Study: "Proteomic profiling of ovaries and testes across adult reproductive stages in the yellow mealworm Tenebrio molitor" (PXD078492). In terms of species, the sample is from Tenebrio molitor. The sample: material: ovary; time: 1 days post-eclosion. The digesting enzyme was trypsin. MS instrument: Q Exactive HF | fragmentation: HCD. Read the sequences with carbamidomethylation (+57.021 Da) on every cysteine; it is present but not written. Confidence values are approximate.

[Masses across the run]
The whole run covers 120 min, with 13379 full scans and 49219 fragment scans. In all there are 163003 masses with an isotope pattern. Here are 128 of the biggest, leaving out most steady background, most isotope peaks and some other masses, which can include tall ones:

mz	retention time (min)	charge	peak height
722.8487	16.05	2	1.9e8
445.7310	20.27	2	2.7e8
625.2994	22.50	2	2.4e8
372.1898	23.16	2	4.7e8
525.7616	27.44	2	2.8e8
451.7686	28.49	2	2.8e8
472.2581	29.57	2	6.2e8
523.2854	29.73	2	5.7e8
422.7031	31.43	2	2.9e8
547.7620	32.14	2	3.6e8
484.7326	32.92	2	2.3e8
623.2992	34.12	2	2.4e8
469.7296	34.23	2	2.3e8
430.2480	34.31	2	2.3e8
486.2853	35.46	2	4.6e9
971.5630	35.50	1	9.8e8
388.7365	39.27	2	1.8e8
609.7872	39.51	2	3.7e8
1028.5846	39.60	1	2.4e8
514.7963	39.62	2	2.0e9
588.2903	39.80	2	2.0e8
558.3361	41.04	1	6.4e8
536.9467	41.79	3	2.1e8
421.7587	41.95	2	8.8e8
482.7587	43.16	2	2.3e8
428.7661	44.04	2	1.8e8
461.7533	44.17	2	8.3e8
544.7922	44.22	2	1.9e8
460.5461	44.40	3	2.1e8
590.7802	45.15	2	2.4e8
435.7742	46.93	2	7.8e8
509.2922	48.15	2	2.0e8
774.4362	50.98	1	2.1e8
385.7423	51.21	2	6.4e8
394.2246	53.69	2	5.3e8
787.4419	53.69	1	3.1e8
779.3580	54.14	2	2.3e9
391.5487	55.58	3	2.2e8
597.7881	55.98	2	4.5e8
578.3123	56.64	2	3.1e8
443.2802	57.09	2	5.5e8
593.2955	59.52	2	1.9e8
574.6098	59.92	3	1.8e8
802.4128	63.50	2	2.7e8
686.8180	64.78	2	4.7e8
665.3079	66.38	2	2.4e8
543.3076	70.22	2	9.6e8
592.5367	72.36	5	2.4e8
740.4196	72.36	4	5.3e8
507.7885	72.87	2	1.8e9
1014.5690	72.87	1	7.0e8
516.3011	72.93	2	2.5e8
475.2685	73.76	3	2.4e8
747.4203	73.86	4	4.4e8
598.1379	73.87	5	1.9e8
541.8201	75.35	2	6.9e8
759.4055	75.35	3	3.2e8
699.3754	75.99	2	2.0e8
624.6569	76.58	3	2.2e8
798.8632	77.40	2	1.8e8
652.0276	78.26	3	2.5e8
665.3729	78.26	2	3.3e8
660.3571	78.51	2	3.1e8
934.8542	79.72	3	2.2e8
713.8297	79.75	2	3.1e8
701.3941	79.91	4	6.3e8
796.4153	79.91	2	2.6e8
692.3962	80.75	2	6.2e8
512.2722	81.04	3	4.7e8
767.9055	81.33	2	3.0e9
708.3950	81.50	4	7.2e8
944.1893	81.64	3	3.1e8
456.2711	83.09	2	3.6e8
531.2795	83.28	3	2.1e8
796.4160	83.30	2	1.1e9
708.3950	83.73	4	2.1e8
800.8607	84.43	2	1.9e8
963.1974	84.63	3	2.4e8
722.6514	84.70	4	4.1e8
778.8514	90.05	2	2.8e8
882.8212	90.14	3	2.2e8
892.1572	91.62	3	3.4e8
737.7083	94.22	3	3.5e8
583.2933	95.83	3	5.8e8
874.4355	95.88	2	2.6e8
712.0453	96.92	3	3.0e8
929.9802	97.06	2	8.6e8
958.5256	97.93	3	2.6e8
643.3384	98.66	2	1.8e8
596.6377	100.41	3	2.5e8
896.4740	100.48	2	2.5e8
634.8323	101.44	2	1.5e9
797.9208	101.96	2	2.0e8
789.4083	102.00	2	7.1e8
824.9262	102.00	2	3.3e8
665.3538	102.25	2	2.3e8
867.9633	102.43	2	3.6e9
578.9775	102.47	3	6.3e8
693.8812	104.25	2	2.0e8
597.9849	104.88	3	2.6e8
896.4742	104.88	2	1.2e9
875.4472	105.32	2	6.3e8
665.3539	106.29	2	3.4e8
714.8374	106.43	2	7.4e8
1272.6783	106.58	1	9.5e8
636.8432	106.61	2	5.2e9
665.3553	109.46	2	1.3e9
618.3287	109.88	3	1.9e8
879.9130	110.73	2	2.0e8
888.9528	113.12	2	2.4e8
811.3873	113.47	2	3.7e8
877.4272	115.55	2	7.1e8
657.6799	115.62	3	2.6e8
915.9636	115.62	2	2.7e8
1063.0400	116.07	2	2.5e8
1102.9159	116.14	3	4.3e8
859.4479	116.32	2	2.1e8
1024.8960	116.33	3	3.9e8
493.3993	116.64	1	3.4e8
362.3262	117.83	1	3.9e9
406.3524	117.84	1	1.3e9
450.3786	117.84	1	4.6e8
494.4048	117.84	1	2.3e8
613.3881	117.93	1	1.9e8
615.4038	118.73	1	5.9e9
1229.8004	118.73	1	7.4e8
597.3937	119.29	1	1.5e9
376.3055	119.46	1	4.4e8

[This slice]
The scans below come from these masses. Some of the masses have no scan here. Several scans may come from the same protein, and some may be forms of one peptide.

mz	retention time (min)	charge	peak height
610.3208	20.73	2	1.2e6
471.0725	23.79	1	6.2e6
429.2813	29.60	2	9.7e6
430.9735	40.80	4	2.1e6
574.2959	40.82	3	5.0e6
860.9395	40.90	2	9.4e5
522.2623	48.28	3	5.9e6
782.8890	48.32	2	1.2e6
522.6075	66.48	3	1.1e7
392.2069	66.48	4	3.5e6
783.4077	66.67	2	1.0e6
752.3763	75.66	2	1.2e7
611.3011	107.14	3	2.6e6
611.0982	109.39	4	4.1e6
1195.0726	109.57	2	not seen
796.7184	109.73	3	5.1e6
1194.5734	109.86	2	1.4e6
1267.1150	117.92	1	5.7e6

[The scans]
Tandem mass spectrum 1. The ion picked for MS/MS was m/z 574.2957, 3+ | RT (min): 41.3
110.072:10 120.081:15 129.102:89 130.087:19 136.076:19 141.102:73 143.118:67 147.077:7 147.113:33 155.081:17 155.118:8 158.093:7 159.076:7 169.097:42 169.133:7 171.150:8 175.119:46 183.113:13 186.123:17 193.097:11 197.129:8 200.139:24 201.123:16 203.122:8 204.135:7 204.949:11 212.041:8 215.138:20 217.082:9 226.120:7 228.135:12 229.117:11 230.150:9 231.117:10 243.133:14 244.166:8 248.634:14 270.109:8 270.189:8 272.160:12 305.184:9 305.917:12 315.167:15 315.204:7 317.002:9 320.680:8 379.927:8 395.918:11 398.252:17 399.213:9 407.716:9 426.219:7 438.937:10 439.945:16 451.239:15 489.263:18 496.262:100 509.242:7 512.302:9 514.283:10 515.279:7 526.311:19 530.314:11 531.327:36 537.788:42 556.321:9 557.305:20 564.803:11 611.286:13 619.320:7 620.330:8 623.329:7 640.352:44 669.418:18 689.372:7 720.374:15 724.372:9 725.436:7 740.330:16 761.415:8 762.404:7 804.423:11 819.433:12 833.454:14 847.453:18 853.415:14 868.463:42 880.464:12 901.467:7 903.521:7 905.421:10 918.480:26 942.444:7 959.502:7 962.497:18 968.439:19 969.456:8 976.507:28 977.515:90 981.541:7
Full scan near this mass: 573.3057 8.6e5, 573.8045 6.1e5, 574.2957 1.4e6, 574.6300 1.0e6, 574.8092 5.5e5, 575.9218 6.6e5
What each peak is:
ion	m/z
y1	175.119
y3	399.213
y4	496.262
y4++	248.634
y5	611.286
y6	740.330
y7	853.415
y8	968.439
b2	270.189
b3	398.252
b4	526.311
b5	640.352
b5++	320.680
b7	868.463
b8	981.541
y1-NH3	158.093
b5-NH3	623.329
b7-NH3++	426.219
imm H	110.072
Peptide call: RLQQNIDLEDPSHR
Assignment confidence: 99%
Not ruled out: none close
Protein: Histone acetyltransferase (GEV33_013481, A0A8J6H8F5)

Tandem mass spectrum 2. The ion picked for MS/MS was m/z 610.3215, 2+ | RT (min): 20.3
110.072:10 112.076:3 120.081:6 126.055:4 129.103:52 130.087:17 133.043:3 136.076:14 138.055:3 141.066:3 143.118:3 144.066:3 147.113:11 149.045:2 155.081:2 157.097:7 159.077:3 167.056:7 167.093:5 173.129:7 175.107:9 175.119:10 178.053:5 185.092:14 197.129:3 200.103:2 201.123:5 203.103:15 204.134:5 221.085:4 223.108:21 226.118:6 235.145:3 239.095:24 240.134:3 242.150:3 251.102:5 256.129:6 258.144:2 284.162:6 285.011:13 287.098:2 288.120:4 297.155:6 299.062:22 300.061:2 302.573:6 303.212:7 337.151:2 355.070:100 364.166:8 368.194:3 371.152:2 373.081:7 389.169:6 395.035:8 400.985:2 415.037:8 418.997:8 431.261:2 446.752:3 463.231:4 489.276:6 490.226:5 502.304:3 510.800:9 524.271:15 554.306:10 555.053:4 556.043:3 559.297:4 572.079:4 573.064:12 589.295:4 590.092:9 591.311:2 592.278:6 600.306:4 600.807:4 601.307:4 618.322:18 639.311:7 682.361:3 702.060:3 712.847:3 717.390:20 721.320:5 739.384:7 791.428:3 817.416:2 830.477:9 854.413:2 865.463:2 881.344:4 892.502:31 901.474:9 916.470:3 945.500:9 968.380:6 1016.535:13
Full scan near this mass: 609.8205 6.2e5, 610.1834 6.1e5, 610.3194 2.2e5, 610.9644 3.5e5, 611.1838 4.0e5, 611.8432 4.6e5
What each peak is:
ion	m/z
y1	147.113
y2	303.212
y4	489.276
y5	618.322
y6	717.390
y7	830.477
y8	945.500
y9	1016.535
y10++	559.297
b2	203.103
b4	389.169
y1-H2O	129.103
y1-NH3	130.087
y5-H2O	600.306
b2-H2O	185.092
b3-H2O	256.129
b4-H2O	371.152
a2	175.107
precursor-H2O++	600.807
internal TAD	288.120
precursor-H2O++ isotope	601.307
Peptide call: TTADLVEADRK picked at isotope +1
Assignment confidence: 99%
Not ruled out: none close
Protein: Histone acetyltransferase (GEV33_013481, A0A8J6H8F5)

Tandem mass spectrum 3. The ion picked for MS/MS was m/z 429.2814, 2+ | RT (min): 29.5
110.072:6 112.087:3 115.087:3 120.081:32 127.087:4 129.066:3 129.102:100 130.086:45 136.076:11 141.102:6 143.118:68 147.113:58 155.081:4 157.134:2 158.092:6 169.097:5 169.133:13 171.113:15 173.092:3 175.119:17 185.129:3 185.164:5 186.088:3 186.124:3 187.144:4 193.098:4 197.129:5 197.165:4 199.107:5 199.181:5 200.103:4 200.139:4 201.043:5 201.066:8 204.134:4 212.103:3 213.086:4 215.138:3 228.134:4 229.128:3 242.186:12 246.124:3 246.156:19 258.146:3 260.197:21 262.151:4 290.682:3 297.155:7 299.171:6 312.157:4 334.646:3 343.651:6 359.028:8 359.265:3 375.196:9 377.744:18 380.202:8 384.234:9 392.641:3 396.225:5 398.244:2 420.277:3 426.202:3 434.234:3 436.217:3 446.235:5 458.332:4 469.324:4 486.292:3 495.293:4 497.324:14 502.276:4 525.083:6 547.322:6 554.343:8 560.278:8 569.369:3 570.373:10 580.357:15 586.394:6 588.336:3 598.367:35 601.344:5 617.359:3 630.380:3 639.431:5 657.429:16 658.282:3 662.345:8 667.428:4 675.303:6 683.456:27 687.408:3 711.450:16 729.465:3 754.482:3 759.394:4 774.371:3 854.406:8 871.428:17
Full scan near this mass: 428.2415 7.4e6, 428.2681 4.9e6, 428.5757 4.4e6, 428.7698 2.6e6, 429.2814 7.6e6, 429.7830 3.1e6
What each peak is:
ion	m/z
y1	147.113
y2	260.197
y3	359.265
y4	458.332
y5	586.394
y6	657.429
b2	200.139
y1-H2O	129.102
y1-NH3	130.086
y2-H2O	242.186
y5-NH3	569.369
y5-NH3 isotope	570.373
Peptide call: KAAQVVLK picked at isotope +1
Assignment confidence: 90%
Not ruled out: none close
Protein: Histone acetyltransferase (GEV33_013481, A0A8J6H8F5)

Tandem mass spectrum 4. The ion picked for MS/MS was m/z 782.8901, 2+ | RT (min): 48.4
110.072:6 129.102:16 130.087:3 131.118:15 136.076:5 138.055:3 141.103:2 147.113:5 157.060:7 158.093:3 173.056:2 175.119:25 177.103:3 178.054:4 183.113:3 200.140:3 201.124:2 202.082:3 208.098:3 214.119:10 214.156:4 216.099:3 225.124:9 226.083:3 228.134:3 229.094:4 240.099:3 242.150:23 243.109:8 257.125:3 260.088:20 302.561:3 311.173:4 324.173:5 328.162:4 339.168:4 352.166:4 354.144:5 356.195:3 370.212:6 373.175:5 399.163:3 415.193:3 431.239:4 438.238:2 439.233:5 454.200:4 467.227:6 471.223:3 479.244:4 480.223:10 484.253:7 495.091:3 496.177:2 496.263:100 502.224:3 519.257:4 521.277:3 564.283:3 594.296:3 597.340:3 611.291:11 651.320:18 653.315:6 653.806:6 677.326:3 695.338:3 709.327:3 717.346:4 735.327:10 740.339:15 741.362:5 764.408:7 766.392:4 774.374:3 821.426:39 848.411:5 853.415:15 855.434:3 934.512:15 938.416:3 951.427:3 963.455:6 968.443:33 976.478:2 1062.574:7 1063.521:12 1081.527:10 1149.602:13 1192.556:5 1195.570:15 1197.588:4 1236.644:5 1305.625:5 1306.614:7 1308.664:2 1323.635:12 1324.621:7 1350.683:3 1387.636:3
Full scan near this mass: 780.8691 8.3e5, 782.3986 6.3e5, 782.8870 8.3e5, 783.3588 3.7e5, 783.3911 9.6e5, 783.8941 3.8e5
Against scan 1, the neutral mass is about 156.10 Da lighter. The peaks in common include that scan's y1, y4, y5, y6, y7 and y8. Moved by the same mass: scan 1's b3 to 242.150 (b2 here), b4 to 370.212 (b3 here), b5 to 484.253 (b4 here).
What each peak is:
ion	m/z
y1	175.119
y4	496.263
y5	611.291
y6	740.339
y7	853.415
y8	968.443
y9	1081.527
y10	1195.570
y11	1323.635
b2	242.150
b3	370.212
b4	484.253
b5	597.340
y1-NH3	158.093
y8-NH3	951.427
y9-H2O	1063.521
y11-H2O	1305.625
y11-NH3	1306.614
y11-H2O++	653.315
y11-NH3++	653.806
y12-H2O++	717.346
b2-NH3	225.124
b4-NH3	467.227
b6-NH3	695.338
a2	214.156
precursor-NH3++	774.374
internal NI-CO	200.140
internal NI	228.134
internal QN	243.109
internal QQ	257.125
internal QNI	356.195
internal QNID	471.223
imm H	110.072
Peptide call: LQQNIDLEDPSHR
Assignment confidence: 99%
Not ruled out: none close
Protein: Histone acetyltransferase (GEV33_013481, A0A8J6H8F5)

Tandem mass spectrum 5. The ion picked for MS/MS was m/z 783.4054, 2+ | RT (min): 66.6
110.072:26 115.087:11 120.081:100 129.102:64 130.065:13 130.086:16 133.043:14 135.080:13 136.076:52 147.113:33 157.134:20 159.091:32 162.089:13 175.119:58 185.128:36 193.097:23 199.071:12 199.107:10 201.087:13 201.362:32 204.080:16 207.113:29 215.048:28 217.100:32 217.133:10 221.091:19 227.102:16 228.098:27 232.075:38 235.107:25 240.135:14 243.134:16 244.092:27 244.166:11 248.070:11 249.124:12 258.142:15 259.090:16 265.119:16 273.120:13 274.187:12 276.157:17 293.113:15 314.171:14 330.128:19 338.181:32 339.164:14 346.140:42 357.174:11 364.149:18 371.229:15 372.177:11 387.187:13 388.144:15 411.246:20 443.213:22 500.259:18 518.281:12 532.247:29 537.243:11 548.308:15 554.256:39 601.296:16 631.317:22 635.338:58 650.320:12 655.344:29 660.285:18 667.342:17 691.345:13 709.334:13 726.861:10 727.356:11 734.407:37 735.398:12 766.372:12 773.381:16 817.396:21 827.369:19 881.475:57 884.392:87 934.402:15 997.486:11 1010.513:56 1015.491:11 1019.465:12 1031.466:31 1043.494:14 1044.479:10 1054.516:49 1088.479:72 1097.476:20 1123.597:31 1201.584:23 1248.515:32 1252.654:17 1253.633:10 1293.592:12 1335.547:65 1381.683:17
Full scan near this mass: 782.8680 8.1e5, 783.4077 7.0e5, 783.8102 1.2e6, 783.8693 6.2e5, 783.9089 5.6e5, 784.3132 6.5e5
What each peak is:
ion	m/z
y1	175.119
y2	274.187
y3	411.246
y4	548.308
y5	635.338
y6	734.407
y7	881.475
y8	1010.513
y9	1123.597
y10	1252.654
y11	1381.683
y11++	691.345
y12++	726.861
b2	185.128
b3	314.171
b4	443.213
a2	157.134
internal AEE	330.128
internal EEL	372.177
imm H	110.072
imm F	120.081
y12++ isotope	727.356
Peptide call: IAEELEFVSHHVR
Assignment confidence: 99%
Not ruled out: none close
Protein: Histone acetyltransferase (GEV33_013481, A0A8J6H8F5)
Further peaks fit a co-eluting peptide: ACSCGFGCISEYR/2 at m/z 783.81, with b2 232.075, y2 338.181, y4 554.256, y5 667.342, y6 827.369, y7 884.392, y8 1031.466, y9 1088.479, y10 1248.515, y11 1335.547

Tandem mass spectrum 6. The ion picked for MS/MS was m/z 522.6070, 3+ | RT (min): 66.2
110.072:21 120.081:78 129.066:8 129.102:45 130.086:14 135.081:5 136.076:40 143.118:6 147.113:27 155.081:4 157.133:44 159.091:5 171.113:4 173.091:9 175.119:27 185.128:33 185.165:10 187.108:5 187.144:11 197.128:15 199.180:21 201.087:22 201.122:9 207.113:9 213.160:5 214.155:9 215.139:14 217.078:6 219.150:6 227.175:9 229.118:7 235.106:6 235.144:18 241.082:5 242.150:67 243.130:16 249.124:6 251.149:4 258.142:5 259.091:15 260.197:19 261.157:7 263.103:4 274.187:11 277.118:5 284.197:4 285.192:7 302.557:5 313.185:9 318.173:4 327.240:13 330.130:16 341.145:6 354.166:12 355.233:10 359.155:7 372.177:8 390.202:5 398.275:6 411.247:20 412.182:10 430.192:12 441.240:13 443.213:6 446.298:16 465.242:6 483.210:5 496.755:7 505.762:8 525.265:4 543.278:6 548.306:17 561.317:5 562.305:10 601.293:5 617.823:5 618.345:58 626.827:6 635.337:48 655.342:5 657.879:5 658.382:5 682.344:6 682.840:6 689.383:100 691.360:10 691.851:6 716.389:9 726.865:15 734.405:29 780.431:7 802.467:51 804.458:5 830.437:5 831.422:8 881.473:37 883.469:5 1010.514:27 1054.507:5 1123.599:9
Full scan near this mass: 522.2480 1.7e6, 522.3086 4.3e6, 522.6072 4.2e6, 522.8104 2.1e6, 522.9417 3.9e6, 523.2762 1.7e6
The same neutral mass as scan 5, in a different charge state and at about the same time. The peaks in common include scan 5's y3, y4, y5, y6, y7, y8, y9 and y12++.
What each peak is:
ion	m/z
y1	175.119
y2	274.187
y3	411.247
y4	548.306
y5	635.337
y5++	318.173
y6	734.405
y7	881.473
y7++	441.240
y8	1010.514
y8++	505.762
y9	1123.599
y9++	562.305
y10++	626.827
y12++	726.865
b2	185.128
b4	443.213
y6-H2O	716.389
y8-H2O++	496.755
y10-H2O++	617.823
y11-H2O++	682.344
y11-NH3++	682.840
a2	157.133
internal AEE	330.130
internal EEL-H2O	354.166
internal EEL	372.177
internal LEF	390.202
imm H	110.072
imm F	120.081
Peptide call: IAEELEFVSHHVR
Assignment confidence: 99%
Not ruled out: none close
Protein: Histone acetyltransferase (GEV33_013481, A0A8J6H8F5)

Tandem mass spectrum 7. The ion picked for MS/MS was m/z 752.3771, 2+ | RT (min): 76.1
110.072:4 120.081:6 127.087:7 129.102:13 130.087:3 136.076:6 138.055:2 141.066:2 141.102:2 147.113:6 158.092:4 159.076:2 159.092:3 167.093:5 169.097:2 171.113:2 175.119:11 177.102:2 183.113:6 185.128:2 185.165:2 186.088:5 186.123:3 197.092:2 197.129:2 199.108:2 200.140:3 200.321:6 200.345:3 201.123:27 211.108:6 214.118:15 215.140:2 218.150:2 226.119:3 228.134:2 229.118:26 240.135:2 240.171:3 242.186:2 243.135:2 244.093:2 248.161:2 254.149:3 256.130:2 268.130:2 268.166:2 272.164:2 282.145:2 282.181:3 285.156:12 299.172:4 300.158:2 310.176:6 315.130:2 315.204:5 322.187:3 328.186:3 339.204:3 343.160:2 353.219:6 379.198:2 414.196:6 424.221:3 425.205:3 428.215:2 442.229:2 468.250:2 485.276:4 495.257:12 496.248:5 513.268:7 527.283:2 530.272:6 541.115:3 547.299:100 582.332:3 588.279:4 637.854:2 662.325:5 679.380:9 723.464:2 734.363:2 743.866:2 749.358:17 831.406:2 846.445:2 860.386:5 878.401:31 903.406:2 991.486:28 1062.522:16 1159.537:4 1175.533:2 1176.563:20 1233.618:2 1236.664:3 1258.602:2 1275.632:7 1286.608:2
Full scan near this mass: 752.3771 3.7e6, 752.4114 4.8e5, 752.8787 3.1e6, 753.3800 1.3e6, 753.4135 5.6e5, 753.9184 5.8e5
What each peak is:
ion	m/z
y1	175.119
y2	322.187
y4	547.299
y5	662.325
y6	749.358
y7	878.401
y8	991.486
y8++	496.248
y9	1062.522
y10	1176.563
y11	1275.632
b2	229.118
b3	328.186
b4	442.229
b5	513.268
y1-NH3	158.092
y4-NH3	530.272
y7-H2O	860.386
y10-NH3	1159.537
y11-NH3	1258.602
b2-H2O	211.108
b3-H2O	310.176
b4-H2O	424.221
b4-NH3	425.205
b5-H2O	495.257
a2	201.123
a5	485.276
precursor-NH3++	743.866
internal AL	185.128
internal NA	186.088
internal VN-CO	186.123
internal VN	214.118
internal LE-CO	215.140
internal PQ	226.119
internal LE	243.135
internal VNA	285.156
internal NAL	299.172
internal NALE	428.215
imm F	120.081
Peptide call: EVVNALESDPQFR
Assignment confidence: 99%
Not ruled out: none close
Protein: Histone acetyltransferase (GEV33_013481, A0A8J6H8F5)

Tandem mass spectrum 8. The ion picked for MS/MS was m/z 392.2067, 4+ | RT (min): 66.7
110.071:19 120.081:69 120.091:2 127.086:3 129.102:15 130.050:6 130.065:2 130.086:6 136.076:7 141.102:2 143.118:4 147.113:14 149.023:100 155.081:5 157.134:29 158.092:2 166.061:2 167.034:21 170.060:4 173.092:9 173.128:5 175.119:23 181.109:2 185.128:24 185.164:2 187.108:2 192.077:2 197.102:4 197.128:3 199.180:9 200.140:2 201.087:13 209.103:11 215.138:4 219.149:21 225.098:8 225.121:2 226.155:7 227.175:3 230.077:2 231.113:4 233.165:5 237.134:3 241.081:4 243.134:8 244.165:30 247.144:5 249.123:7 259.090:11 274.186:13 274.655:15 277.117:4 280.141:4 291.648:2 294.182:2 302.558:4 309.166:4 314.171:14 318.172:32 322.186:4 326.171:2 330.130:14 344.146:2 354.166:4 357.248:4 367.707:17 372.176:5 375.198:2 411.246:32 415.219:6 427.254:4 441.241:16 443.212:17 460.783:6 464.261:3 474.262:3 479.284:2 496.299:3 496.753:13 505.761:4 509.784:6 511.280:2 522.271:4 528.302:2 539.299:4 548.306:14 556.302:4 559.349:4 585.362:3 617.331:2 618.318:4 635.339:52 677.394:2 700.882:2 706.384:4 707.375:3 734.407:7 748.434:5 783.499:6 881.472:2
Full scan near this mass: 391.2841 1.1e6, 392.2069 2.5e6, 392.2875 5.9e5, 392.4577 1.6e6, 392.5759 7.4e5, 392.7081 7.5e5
Same neutral mass as scan 5, at another charge and at about the same time. The peaks in common include that scan's b4, y1, y2, y3, y4, y5, y6 and y7.
What each peak is:
ion	m/z
y1	175.119
y2	274.186
y3	411.246
y4	548.306
y4++	274.655
y5	635.339
y5++	318.172
y6	734.407
y6++	367.707
y7	881.472
y7++	441.241
y8++	505.761
b2	185.128
b3	314.171
b4	443.212
b5	556.302
y1-NH3	158.092
y5-H2O	617.331
y5-H2O++	309.166
y8-H2O++	496.753
a2	157.134
a4	415.219
a5	528.302
internal AE-CO	173.092
internal VS	187.108
internal SH-CO	197.102
internal AE	201.087
internal EL-CO	215.138
internal FV-CO	219.149
internal SH	225.098
internal EL-H2O	225.121
internal HV	237.134
internal EE-H2O	241.081
internal EL	243.134
internal FV	247.144
internal EF-CO	249.123
internal EE	259.090
internal EF	277.117
internal AEE	330.130
internal EEL-H2O	354.166
internal EEL	372.176
imm H	110.071
imm F	120.081
Peptide call: IAEELEFVSHHVR
Assignment confidence: 99%
Not ruled out: none close
Protein: Histone acetyltransferase (GEV33_013481, A0A8J6H8F5)
Further peaks fit a co-eluting peptide: ALAHALEIIPK/3 at m/z 392.58, with y1 147.113, y2 244.165, y3 357.248, b5 464.261, b7 706.384, y7 783.499

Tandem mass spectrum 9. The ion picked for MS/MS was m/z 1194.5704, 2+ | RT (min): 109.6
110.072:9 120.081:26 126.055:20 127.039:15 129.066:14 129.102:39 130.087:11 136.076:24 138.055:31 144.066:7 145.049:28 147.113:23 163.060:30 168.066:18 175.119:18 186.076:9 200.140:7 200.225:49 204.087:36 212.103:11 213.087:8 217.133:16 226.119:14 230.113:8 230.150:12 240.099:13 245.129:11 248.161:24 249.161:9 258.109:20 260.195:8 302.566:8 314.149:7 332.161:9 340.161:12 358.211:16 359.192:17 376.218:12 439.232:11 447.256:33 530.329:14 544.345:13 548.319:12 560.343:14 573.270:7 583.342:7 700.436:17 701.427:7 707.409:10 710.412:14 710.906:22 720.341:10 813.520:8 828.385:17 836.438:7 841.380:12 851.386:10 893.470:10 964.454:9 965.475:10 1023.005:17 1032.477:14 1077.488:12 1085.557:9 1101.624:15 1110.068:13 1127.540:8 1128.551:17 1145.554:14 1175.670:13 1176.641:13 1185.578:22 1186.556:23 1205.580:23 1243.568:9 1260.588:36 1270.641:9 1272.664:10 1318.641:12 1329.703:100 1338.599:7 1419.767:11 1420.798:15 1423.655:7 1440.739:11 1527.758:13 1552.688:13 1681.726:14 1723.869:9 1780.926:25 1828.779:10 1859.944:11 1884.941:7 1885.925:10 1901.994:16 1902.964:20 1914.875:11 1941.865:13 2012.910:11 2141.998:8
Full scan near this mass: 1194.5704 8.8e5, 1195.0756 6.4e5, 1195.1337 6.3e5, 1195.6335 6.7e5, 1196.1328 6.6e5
What each peak is:
ion	m/z
y1	147.113
y2	248.161
y3	376.218
y4	447.256
y5	560.343
y6	707.409
y7	836.438
y8	965.475
y9	1128.551
y10	1243.568
y17++	1023.005
b7	828.385
b9	1032.477
b10	1145.554
b11	1260.588
b12	1423.655
b13	1552.688
b14	1681.726
b14++	841.380
b15	1828.779
b16	1941.865
b17	2012.910
y1-H2O	129.102
y1-NH3	130.087
y2-H2O	230.150
y3-H2O	358.211
y3-NH3	359.192
y16-H2O++	964.454
y18-H2O	2141.998
b10-H2O	1127.540
precursor-H2O++	1185.578
imm F	120.081
imm Y	136.076
Peptide call: EVDVNRDGFIDYEEFLAQTK
Assignment confidence: 99%
Not ruled out: none close
Protein: Histone acetyltransferase (GEV33_013481, A0A8J6H8F5)

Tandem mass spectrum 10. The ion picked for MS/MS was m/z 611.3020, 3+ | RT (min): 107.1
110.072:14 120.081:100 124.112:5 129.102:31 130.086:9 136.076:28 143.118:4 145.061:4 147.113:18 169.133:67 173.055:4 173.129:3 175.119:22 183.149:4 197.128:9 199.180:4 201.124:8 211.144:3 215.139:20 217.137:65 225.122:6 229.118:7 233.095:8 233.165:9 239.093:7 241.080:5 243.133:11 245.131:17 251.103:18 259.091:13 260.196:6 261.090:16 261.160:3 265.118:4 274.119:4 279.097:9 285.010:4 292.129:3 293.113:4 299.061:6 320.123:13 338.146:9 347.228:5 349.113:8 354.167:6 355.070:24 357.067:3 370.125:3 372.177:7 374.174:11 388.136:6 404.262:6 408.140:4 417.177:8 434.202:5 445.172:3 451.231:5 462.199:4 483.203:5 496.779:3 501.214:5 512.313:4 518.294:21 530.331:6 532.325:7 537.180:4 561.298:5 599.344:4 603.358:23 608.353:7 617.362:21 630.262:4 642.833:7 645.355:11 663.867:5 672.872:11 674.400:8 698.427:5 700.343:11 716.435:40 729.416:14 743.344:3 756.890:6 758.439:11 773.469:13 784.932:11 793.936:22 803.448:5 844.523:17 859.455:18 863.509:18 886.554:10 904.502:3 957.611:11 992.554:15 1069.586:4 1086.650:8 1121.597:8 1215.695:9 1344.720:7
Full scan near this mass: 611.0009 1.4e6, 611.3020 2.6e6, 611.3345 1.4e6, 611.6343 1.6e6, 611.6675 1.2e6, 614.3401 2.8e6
What each peak is:
ion	m/z
y1	175.119
y3	404.262
y4	532.325
y5	603.358
y6	716.435
y7	863.509
y8	992.554
y8++	496.779
y9	1121.597
y9++	561.298
y10++	642.833
y11++	700.343
y12++	756.890
b2	173.055
b3	320.123
y6-H2O	698.427
a2	145.061
a3	292.129
internal DYE	408.140
internal DYEE	537.180
imm F	120.081
imm Y	136.076
Peptide call: DGFIDYEEFLAQTKR
Assignment confidence: 99%
Not ruled out: none close
Protein: Histone acetyltransferase (GEV33_013481, A0A8J6H8F5)
Further peaks fit a co-eluting peptide: IMELEEELKVVGNSLK/3 at m/z 611.00, with y1 147.113, b2 245.131, y2 260.196, y3 347.228, b3 374.174, y5 518.294, y6 617.362, y8 844.523, y9 957.611, y10 1086.650, y11 1215.695

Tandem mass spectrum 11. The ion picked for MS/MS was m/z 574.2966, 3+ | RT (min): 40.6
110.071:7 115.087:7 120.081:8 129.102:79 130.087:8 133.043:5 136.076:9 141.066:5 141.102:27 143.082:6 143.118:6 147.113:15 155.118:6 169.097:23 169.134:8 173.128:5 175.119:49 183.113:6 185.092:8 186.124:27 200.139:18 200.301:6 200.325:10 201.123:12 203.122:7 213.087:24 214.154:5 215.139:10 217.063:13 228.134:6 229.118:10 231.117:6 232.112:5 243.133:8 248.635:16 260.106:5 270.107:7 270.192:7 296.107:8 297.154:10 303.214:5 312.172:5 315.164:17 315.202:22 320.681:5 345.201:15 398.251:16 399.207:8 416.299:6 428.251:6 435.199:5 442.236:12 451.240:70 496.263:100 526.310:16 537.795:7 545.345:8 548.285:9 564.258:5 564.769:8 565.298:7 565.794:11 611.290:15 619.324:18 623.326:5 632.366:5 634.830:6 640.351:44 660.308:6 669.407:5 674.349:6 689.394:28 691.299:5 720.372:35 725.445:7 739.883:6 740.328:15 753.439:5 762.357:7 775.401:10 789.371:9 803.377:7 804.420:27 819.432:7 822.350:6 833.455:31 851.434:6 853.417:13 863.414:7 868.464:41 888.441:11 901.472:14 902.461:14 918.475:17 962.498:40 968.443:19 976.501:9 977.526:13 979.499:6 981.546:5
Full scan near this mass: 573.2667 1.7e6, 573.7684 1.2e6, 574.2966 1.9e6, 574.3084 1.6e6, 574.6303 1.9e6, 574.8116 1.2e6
The same precursor as scan 1. Recurring here: scan 1's y1, y3, y4, y4++, y5, y6, y7 and y8.
What each peak is:
ion	m/z
y1	175.119
y3	399.207
y4	496.263
y4++	248.635
y5	611.290
y6	740.328
y7	853.417
y8	968.443
b2	270.192
b3	398.251
b4	526.310
b5	640.351
b5++	320.681
b6	753.439
b7	868.464
b8	981.546
b5-NH3	623.326
b7-NH3	851.434
a6	725.445
imm H	110.071
Peptide call: RLQQNIDLEDPSHR
Assignment confidence: 99%
Not ruled out: none close
Protein: Histone acetyltransferase (GEV33_013481, A0A8J6H8F5)

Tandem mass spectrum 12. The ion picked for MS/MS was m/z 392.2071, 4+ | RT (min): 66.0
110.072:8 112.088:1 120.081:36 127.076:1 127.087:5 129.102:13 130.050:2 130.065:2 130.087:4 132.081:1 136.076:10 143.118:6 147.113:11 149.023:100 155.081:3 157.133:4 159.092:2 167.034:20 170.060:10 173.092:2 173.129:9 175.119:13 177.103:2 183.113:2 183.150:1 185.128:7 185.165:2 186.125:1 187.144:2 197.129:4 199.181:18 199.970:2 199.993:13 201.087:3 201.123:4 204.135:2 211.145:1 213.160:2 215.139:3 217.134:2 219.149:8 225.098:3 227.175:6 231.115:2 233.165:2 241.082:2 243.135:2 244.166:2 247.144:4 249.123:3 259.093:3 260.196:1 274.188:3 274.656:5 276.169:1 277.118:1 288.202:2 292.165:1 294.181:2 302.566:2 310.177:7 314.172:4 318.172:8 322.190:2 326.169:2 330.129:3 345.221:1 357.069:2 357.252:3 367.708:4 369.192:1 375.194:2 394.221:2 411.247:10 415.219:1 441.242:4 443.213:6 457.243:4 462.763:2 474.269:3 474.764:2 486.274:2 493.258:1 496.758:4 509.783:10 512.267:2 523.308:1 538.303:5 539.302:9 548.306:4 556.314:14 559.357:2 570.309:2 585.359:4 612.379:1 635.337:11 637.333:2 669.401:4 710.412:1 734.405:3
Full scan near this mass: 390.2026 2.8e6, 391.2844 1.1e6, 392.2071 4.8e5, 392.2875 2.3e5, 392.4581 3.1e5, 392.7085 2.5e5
Same neutral mass as scan 6, at another charge and at about the same time. Shared peaks include that scan's y1, y2, y3, y4, y5, y5++, y6 and y7++.
What each peak is:
ion	m/z
y1	175.119
y2	274.188
y3	411.247
y4	548.306
y4++	274.656
y5	635.337
y5++	318.172
y6	734.405
y6++	367.708
y7++	441.242
b2	185.128
b3	314.172
b4	443.213
y3-NH3	394.221
y8-H2O++	496.758
a2	157.133
a4	415.219
internal AEE	330.129
imm H	110.072
imm R-NH3	112.088
imm F	120.081
Peptide call: IAEELEFVSHHVR
Assignment confidence: 99%
Not ruled out: none close
Protein: Histone acetyltransferase (GEV33_013481, A0A8J6H8F5)

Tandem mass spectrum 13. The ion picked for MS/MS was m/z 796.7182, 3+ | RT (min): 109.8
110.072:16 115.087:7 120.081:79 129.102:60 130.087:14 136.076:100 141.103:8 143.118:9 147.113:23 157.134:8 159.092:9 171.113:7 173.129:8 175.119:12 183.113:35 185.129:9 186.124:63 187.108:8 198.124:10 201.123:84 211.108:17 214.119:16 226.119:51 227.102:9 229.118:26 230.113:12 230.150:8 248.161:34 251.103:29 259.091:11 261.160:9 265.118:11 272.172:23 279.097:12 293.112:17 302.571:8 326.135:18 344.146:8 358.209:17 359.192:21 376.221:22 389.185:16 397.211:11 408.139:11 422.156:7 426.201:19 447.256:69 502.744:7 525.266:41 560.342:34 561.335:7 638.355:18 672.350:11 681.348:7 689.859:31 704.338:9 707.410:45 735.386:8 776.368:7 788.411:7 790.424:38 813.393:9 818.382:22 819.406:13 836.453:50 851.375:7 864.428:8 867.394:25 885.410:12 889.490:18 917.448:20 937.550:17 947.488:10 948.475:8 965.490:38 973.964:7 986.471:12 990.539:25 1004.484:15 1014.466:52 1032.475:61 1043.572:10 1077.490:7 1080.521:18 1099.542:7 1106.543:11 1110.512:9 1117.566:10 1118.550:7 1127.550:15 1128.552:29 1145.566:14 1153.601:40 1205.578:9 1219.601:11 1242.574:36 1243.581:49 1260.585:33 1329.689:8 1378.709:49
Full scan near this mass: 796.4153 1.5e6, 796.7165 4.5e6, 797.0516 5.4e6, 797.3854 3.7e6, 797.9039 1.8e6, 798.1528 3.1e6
Same neutral mass as scan 9, in a different charge state and at about the same time. The peaks in common include that scan's y3, y4, y5, y6, y7, y8, y9 and y10.
What each peak is:
ion	m/z
y1	147.113
y2	248.161
y3	376.221
y4	447.256
y5	560.342
y6	707.410
y7	836.453
y8	965.490
y9	1128.552
y10	1243.581
y18++	1080.521
b2	229.118
b3	344.146
b8	885.410
b9	1032.475
b10	1145.566
b11	1260.585
y1-H2O	129.102
y1-NH3	130.087
y2-H2O	230.150
y3-H2O	358.209
y3-NH3	359.192
y8-H2O	947.488
y8-NH3	948.475
b2-H2O	211.108
b3-H2O	326.135
b8-H2O	867.394
b9-H2O	1014.466
b10-H2O	1127.550
b11-H2O	1242.574
a2	201.123
a9	1004.484
a10	1117.566
internal LA-CO	157.134
internal LA	185.129
internal VN-CO	186.124
internal VN	214.119
internal QT	230.113
internal DY-CO	251.103
internal EE	259.091
internal FI	261.160
internal YE-CO	265.118
internal DY	279.097
internal YE	293.112
internal DYE	408.139
internal YEE	422.156
imm F	120.081
imm Y	136.076
Peptide call: EVDVNRDGFIDYEEFLAQTK
Assignment confidence: 99%
Not ruled out: none close
Protein: Histone acetyltransferase (GEV33_013481, A0A8J6H8F5)

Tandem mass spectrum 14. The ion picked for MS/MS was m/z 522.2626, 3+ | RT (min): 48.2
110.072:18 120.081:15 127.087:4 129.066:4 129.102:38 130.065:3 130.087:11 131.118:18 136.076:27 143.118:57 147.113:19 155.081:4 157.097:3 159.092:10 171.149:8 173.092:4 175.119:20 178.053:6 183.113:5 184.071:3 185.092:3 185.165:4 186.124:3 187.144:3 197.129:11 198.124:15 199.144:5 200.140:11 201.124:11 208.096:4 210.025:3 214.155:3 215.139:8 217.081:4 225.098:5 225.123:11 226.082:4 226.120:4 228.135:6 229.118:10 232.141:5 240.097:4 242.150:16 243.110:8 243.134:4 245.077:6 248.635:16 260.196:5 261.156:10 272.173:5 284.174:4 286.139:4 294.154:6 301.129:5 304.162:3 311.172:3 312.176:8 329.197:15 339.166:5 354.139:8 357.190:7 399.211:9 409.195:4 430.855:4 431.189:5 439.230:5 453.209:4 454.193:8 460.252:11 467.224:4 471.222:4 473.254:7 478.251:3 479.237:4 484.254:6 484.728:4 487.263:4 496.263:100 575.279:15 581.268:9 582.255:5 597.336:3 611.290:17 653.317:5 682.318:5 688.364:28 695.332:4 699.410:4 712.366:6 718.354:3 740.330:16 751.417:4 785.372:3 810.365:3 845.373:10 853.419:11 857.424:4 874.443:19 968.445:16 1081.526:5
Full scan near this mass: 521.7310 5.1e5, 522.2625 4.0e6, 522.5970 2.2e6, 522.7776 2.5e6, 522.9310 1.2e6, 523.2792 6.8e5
The same neutral mass as scan 4, in a different charge state and at about the same time. Recurring here: scan 4's b5, y1, y4, y5, y6, y7, y8 and y9.
What each peak is:
ion	m/z
y1	175.119
y2	312.176
y3	399.211
y4	496.263
y4++	248.635
y5	611.290
y6	740.330
y7	853.419
y8	968.445
y8++	484.728
y9	1081.526
b2	242.150
b4	484.254
b5	597.336
b6	712.366
y4-H2O	478.251
y4-NH3	479.237
y11-H2O++	653.317
b2-NH3	225.123
b4-NH3	467.224
b6-NH3	695.332
a2	214.155
internal QNID	471.222
imm H	110.072
Peptide call: LQQNIDLEDPSHR
Assignment confidence: 99%
Not ruled out: none close
Protein: Histone acetyltransferase (GEV33_013481, A0A8J6H8F5)

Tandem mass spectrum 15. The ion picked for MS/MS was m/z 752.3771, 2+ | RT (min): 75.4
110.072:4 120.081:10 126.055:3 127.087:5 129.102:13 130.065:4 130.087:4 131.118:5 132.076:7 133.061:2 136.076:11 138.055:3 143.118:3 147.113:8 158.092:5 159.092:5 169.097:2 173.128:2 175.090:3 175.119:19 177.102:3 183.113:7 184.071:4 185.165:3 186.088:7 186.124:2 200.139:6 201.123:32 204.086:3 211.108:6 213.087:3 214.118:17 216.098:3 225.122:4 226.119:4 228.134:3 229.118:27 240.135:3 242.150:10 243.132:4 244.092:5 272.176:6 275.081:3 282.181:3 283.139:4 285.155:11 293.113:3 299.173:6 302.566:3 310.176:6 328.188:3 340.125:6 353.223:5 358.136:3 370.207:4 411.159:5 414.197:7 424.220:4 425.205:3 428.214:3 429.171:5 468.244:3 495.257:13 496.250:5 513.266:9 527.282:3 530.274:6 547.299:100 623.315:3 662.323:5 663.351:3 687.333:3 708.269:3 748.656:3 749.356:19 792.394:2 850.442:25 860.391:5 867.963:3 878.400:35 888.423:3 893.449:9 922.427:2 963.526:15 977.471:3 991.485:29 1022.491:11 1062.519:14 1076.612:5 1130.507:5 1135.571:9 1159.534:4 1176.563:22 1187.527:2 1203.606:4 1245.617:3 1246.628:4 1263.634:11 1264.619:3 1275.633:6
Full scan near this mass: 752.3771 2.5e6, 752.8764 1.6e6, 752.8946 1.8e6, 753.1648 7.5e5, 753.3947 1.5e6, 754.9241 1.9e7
Same precursor as scan 7. Shared peaks include that scan's y5, y6, y7, y8, y8++, y9, y10 and y11.
What each peak is:
ion	m/z
y1	175.119
y4	547.299
y5	662.323
y6	749.356
y7	878.400
y8	991.485
y8++	496.250
y9	1062.519
y10	1176.563
y11	1275.633
b2	229.118
b3	328.188
b5	513.266
y1-NH3	158.092
y4-NH3	530.274
y7-H2O	860.391
y10-NH3	1159.534
b2-H2O	211.108
b3-H2O	310.176
b4-H2O	424.220
b4-NH3	425.205
b5-H2O	495.257
a2	201.123
internal NA	186.088
internal VN-CO	186.124
internal DP	213.087
internal VN	214.118
internal LE-H2O	225.122
internal PQ	226.119
internal LE	243.132
internal VNA	285.155
internal NAL	299.173
internal NALE	428.214
imm F	120.081
Peptide call: EVVNALESDPQFR
Assignment confidence: 99%
Not ruled out: none close
Protein: Histone acetyltransferase (GEV33_013481, A0A8J6H8F5)

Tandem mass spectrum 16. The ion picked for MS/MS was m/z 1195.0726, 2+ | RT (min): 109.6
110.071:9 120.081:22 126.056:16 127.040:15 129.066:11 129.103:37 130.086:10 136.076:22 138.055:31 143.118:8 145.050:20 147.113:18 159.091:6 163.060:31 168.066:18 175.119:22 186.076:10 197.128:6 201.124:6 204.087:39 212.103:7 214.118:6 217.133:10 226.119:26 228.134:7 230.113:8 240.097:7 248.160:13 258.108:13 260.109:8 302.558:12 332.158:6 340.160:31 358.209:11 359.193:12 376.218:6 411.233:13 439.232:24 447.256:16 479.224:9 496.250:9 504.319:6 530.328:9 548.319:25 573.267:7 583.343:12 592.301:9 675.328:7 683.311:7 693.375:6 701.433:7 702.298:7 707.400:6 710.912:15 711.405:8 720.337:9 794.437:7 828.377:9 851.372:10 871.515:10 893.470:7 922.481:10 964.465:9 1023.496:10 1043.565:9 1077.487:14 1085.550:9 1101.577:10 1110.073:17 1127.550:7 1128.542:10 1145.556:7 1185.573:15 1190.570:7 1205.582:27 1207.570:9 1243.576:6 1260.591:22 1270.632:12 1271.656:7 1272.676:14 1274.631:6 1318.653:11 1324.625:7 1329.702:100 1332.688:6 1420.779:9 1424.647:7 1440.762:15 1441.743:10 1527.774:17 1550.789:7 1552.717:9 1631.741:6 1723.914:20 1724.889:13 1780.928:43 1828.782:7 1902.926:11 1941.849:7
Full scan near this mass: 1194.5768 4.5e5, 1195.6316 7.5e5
What each peak is:
ion	m/z
y1	147.113
y2	248.160
y3	376.218
y4	447.256
y6	707.400
y9	1128.542
y10	1243.576
b7	828.377
b10	1145.556
b11	1260.591
b13	1552.717
b15	1828.782
b16	1941.849
y1-H2O	129.103
y1-NH3	130.086
y3-H2O	358.209
y3-NH3	359.193
y16-H2O++	964.465
b10-H2O	1127.550
a2	201.124
precursor-H2O++	1185.573
imm F	120.081
imm Y	136.076
Peptide call: EVDVNRDGFIDYEEFLAQTK picked at isotope +1
Assignment confidence: 99%
Not ruled out: none close
Protein: Histone acetyltransferase (GEV33_013481, A0A8J6H8F5)

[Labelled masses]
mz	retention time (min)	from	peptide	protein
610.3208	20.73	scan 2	TTADLVEADRK picked at isotope +1	Histone acetyltransferase (A0A8J6H8F5)
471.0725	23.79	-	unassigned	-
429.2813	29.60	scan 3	KAAQVVLK picked at isotope +1	Histone acetyltransferase (A0A8J6H8F5)
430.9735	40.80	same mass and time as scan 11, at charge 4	RLQQNIDLEDPSHR	Histone acetyltransferase (A0A8J6H8F5)
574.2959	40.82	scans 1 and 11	RLQQNIDLEDPSHR	Histone acetyltransferase (A0A8J6H8F5)
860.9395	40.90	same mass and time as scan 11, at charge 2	RLQQNIDLEDPSHR	Histone acetyltransferase (A0A8J6H8F5)
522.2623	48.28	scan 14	LQQNIDLEDPSHR	Histone acetyltransferase (A0A8J6H8F5)
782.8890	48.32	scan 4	LQQNIDLEDPSHR	Histone acetyltransferase (A0A8J6H8F5)
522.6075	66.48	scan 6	IAEELEFVSHHVR	Histone acetyltransferase (A0A8J6H8F5)
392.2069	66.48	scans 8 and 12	IAEELEFVSHHVR	Histone acetyltransferase (A0A8J6H8F5)
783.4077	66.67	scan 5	IAEELEFVSHHVR	Histone acetyltransferase (A0A8J6H8F5)
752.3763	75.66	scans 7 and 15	EVVNALESDPQFR	Histone acetyltransferase (A0A8J6H8F5)
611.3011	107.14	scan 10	DGFIDYEEFLAQTKR	Histone acetyltransferase (A0A8J6H8F5)
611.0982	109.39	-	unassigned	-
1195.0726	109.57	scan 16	EVDVNRDGFIDYEEFLAQTK picked at isotope +1	Histone acetyltransferase (A0A8J6H8F5)
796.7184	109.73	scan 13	EVDVNRDGFIDYEEFLAQTK	Histone acetyltransferase (A0A8J6H8F5)
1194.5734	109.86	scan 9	EVDVNRDGFIDYEEFLAQTK	Histone acetyltransferase (A0A8J6H8F5)
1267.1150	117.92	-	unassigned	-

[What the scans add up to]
- Scans 1, 2, 3, 4, 5, 6, 7, 8, 9, 10, 11, 12, 13, 14, 15 and 16: 8 peptides of Histone acetyltransferase (GEV33_013481, A0A8J6H8F5). These scans cover residues 9-16, 1347-1359, 1375-1387, 1410-1423, 1445-1455 and 1586-1606 of its 1888 residues.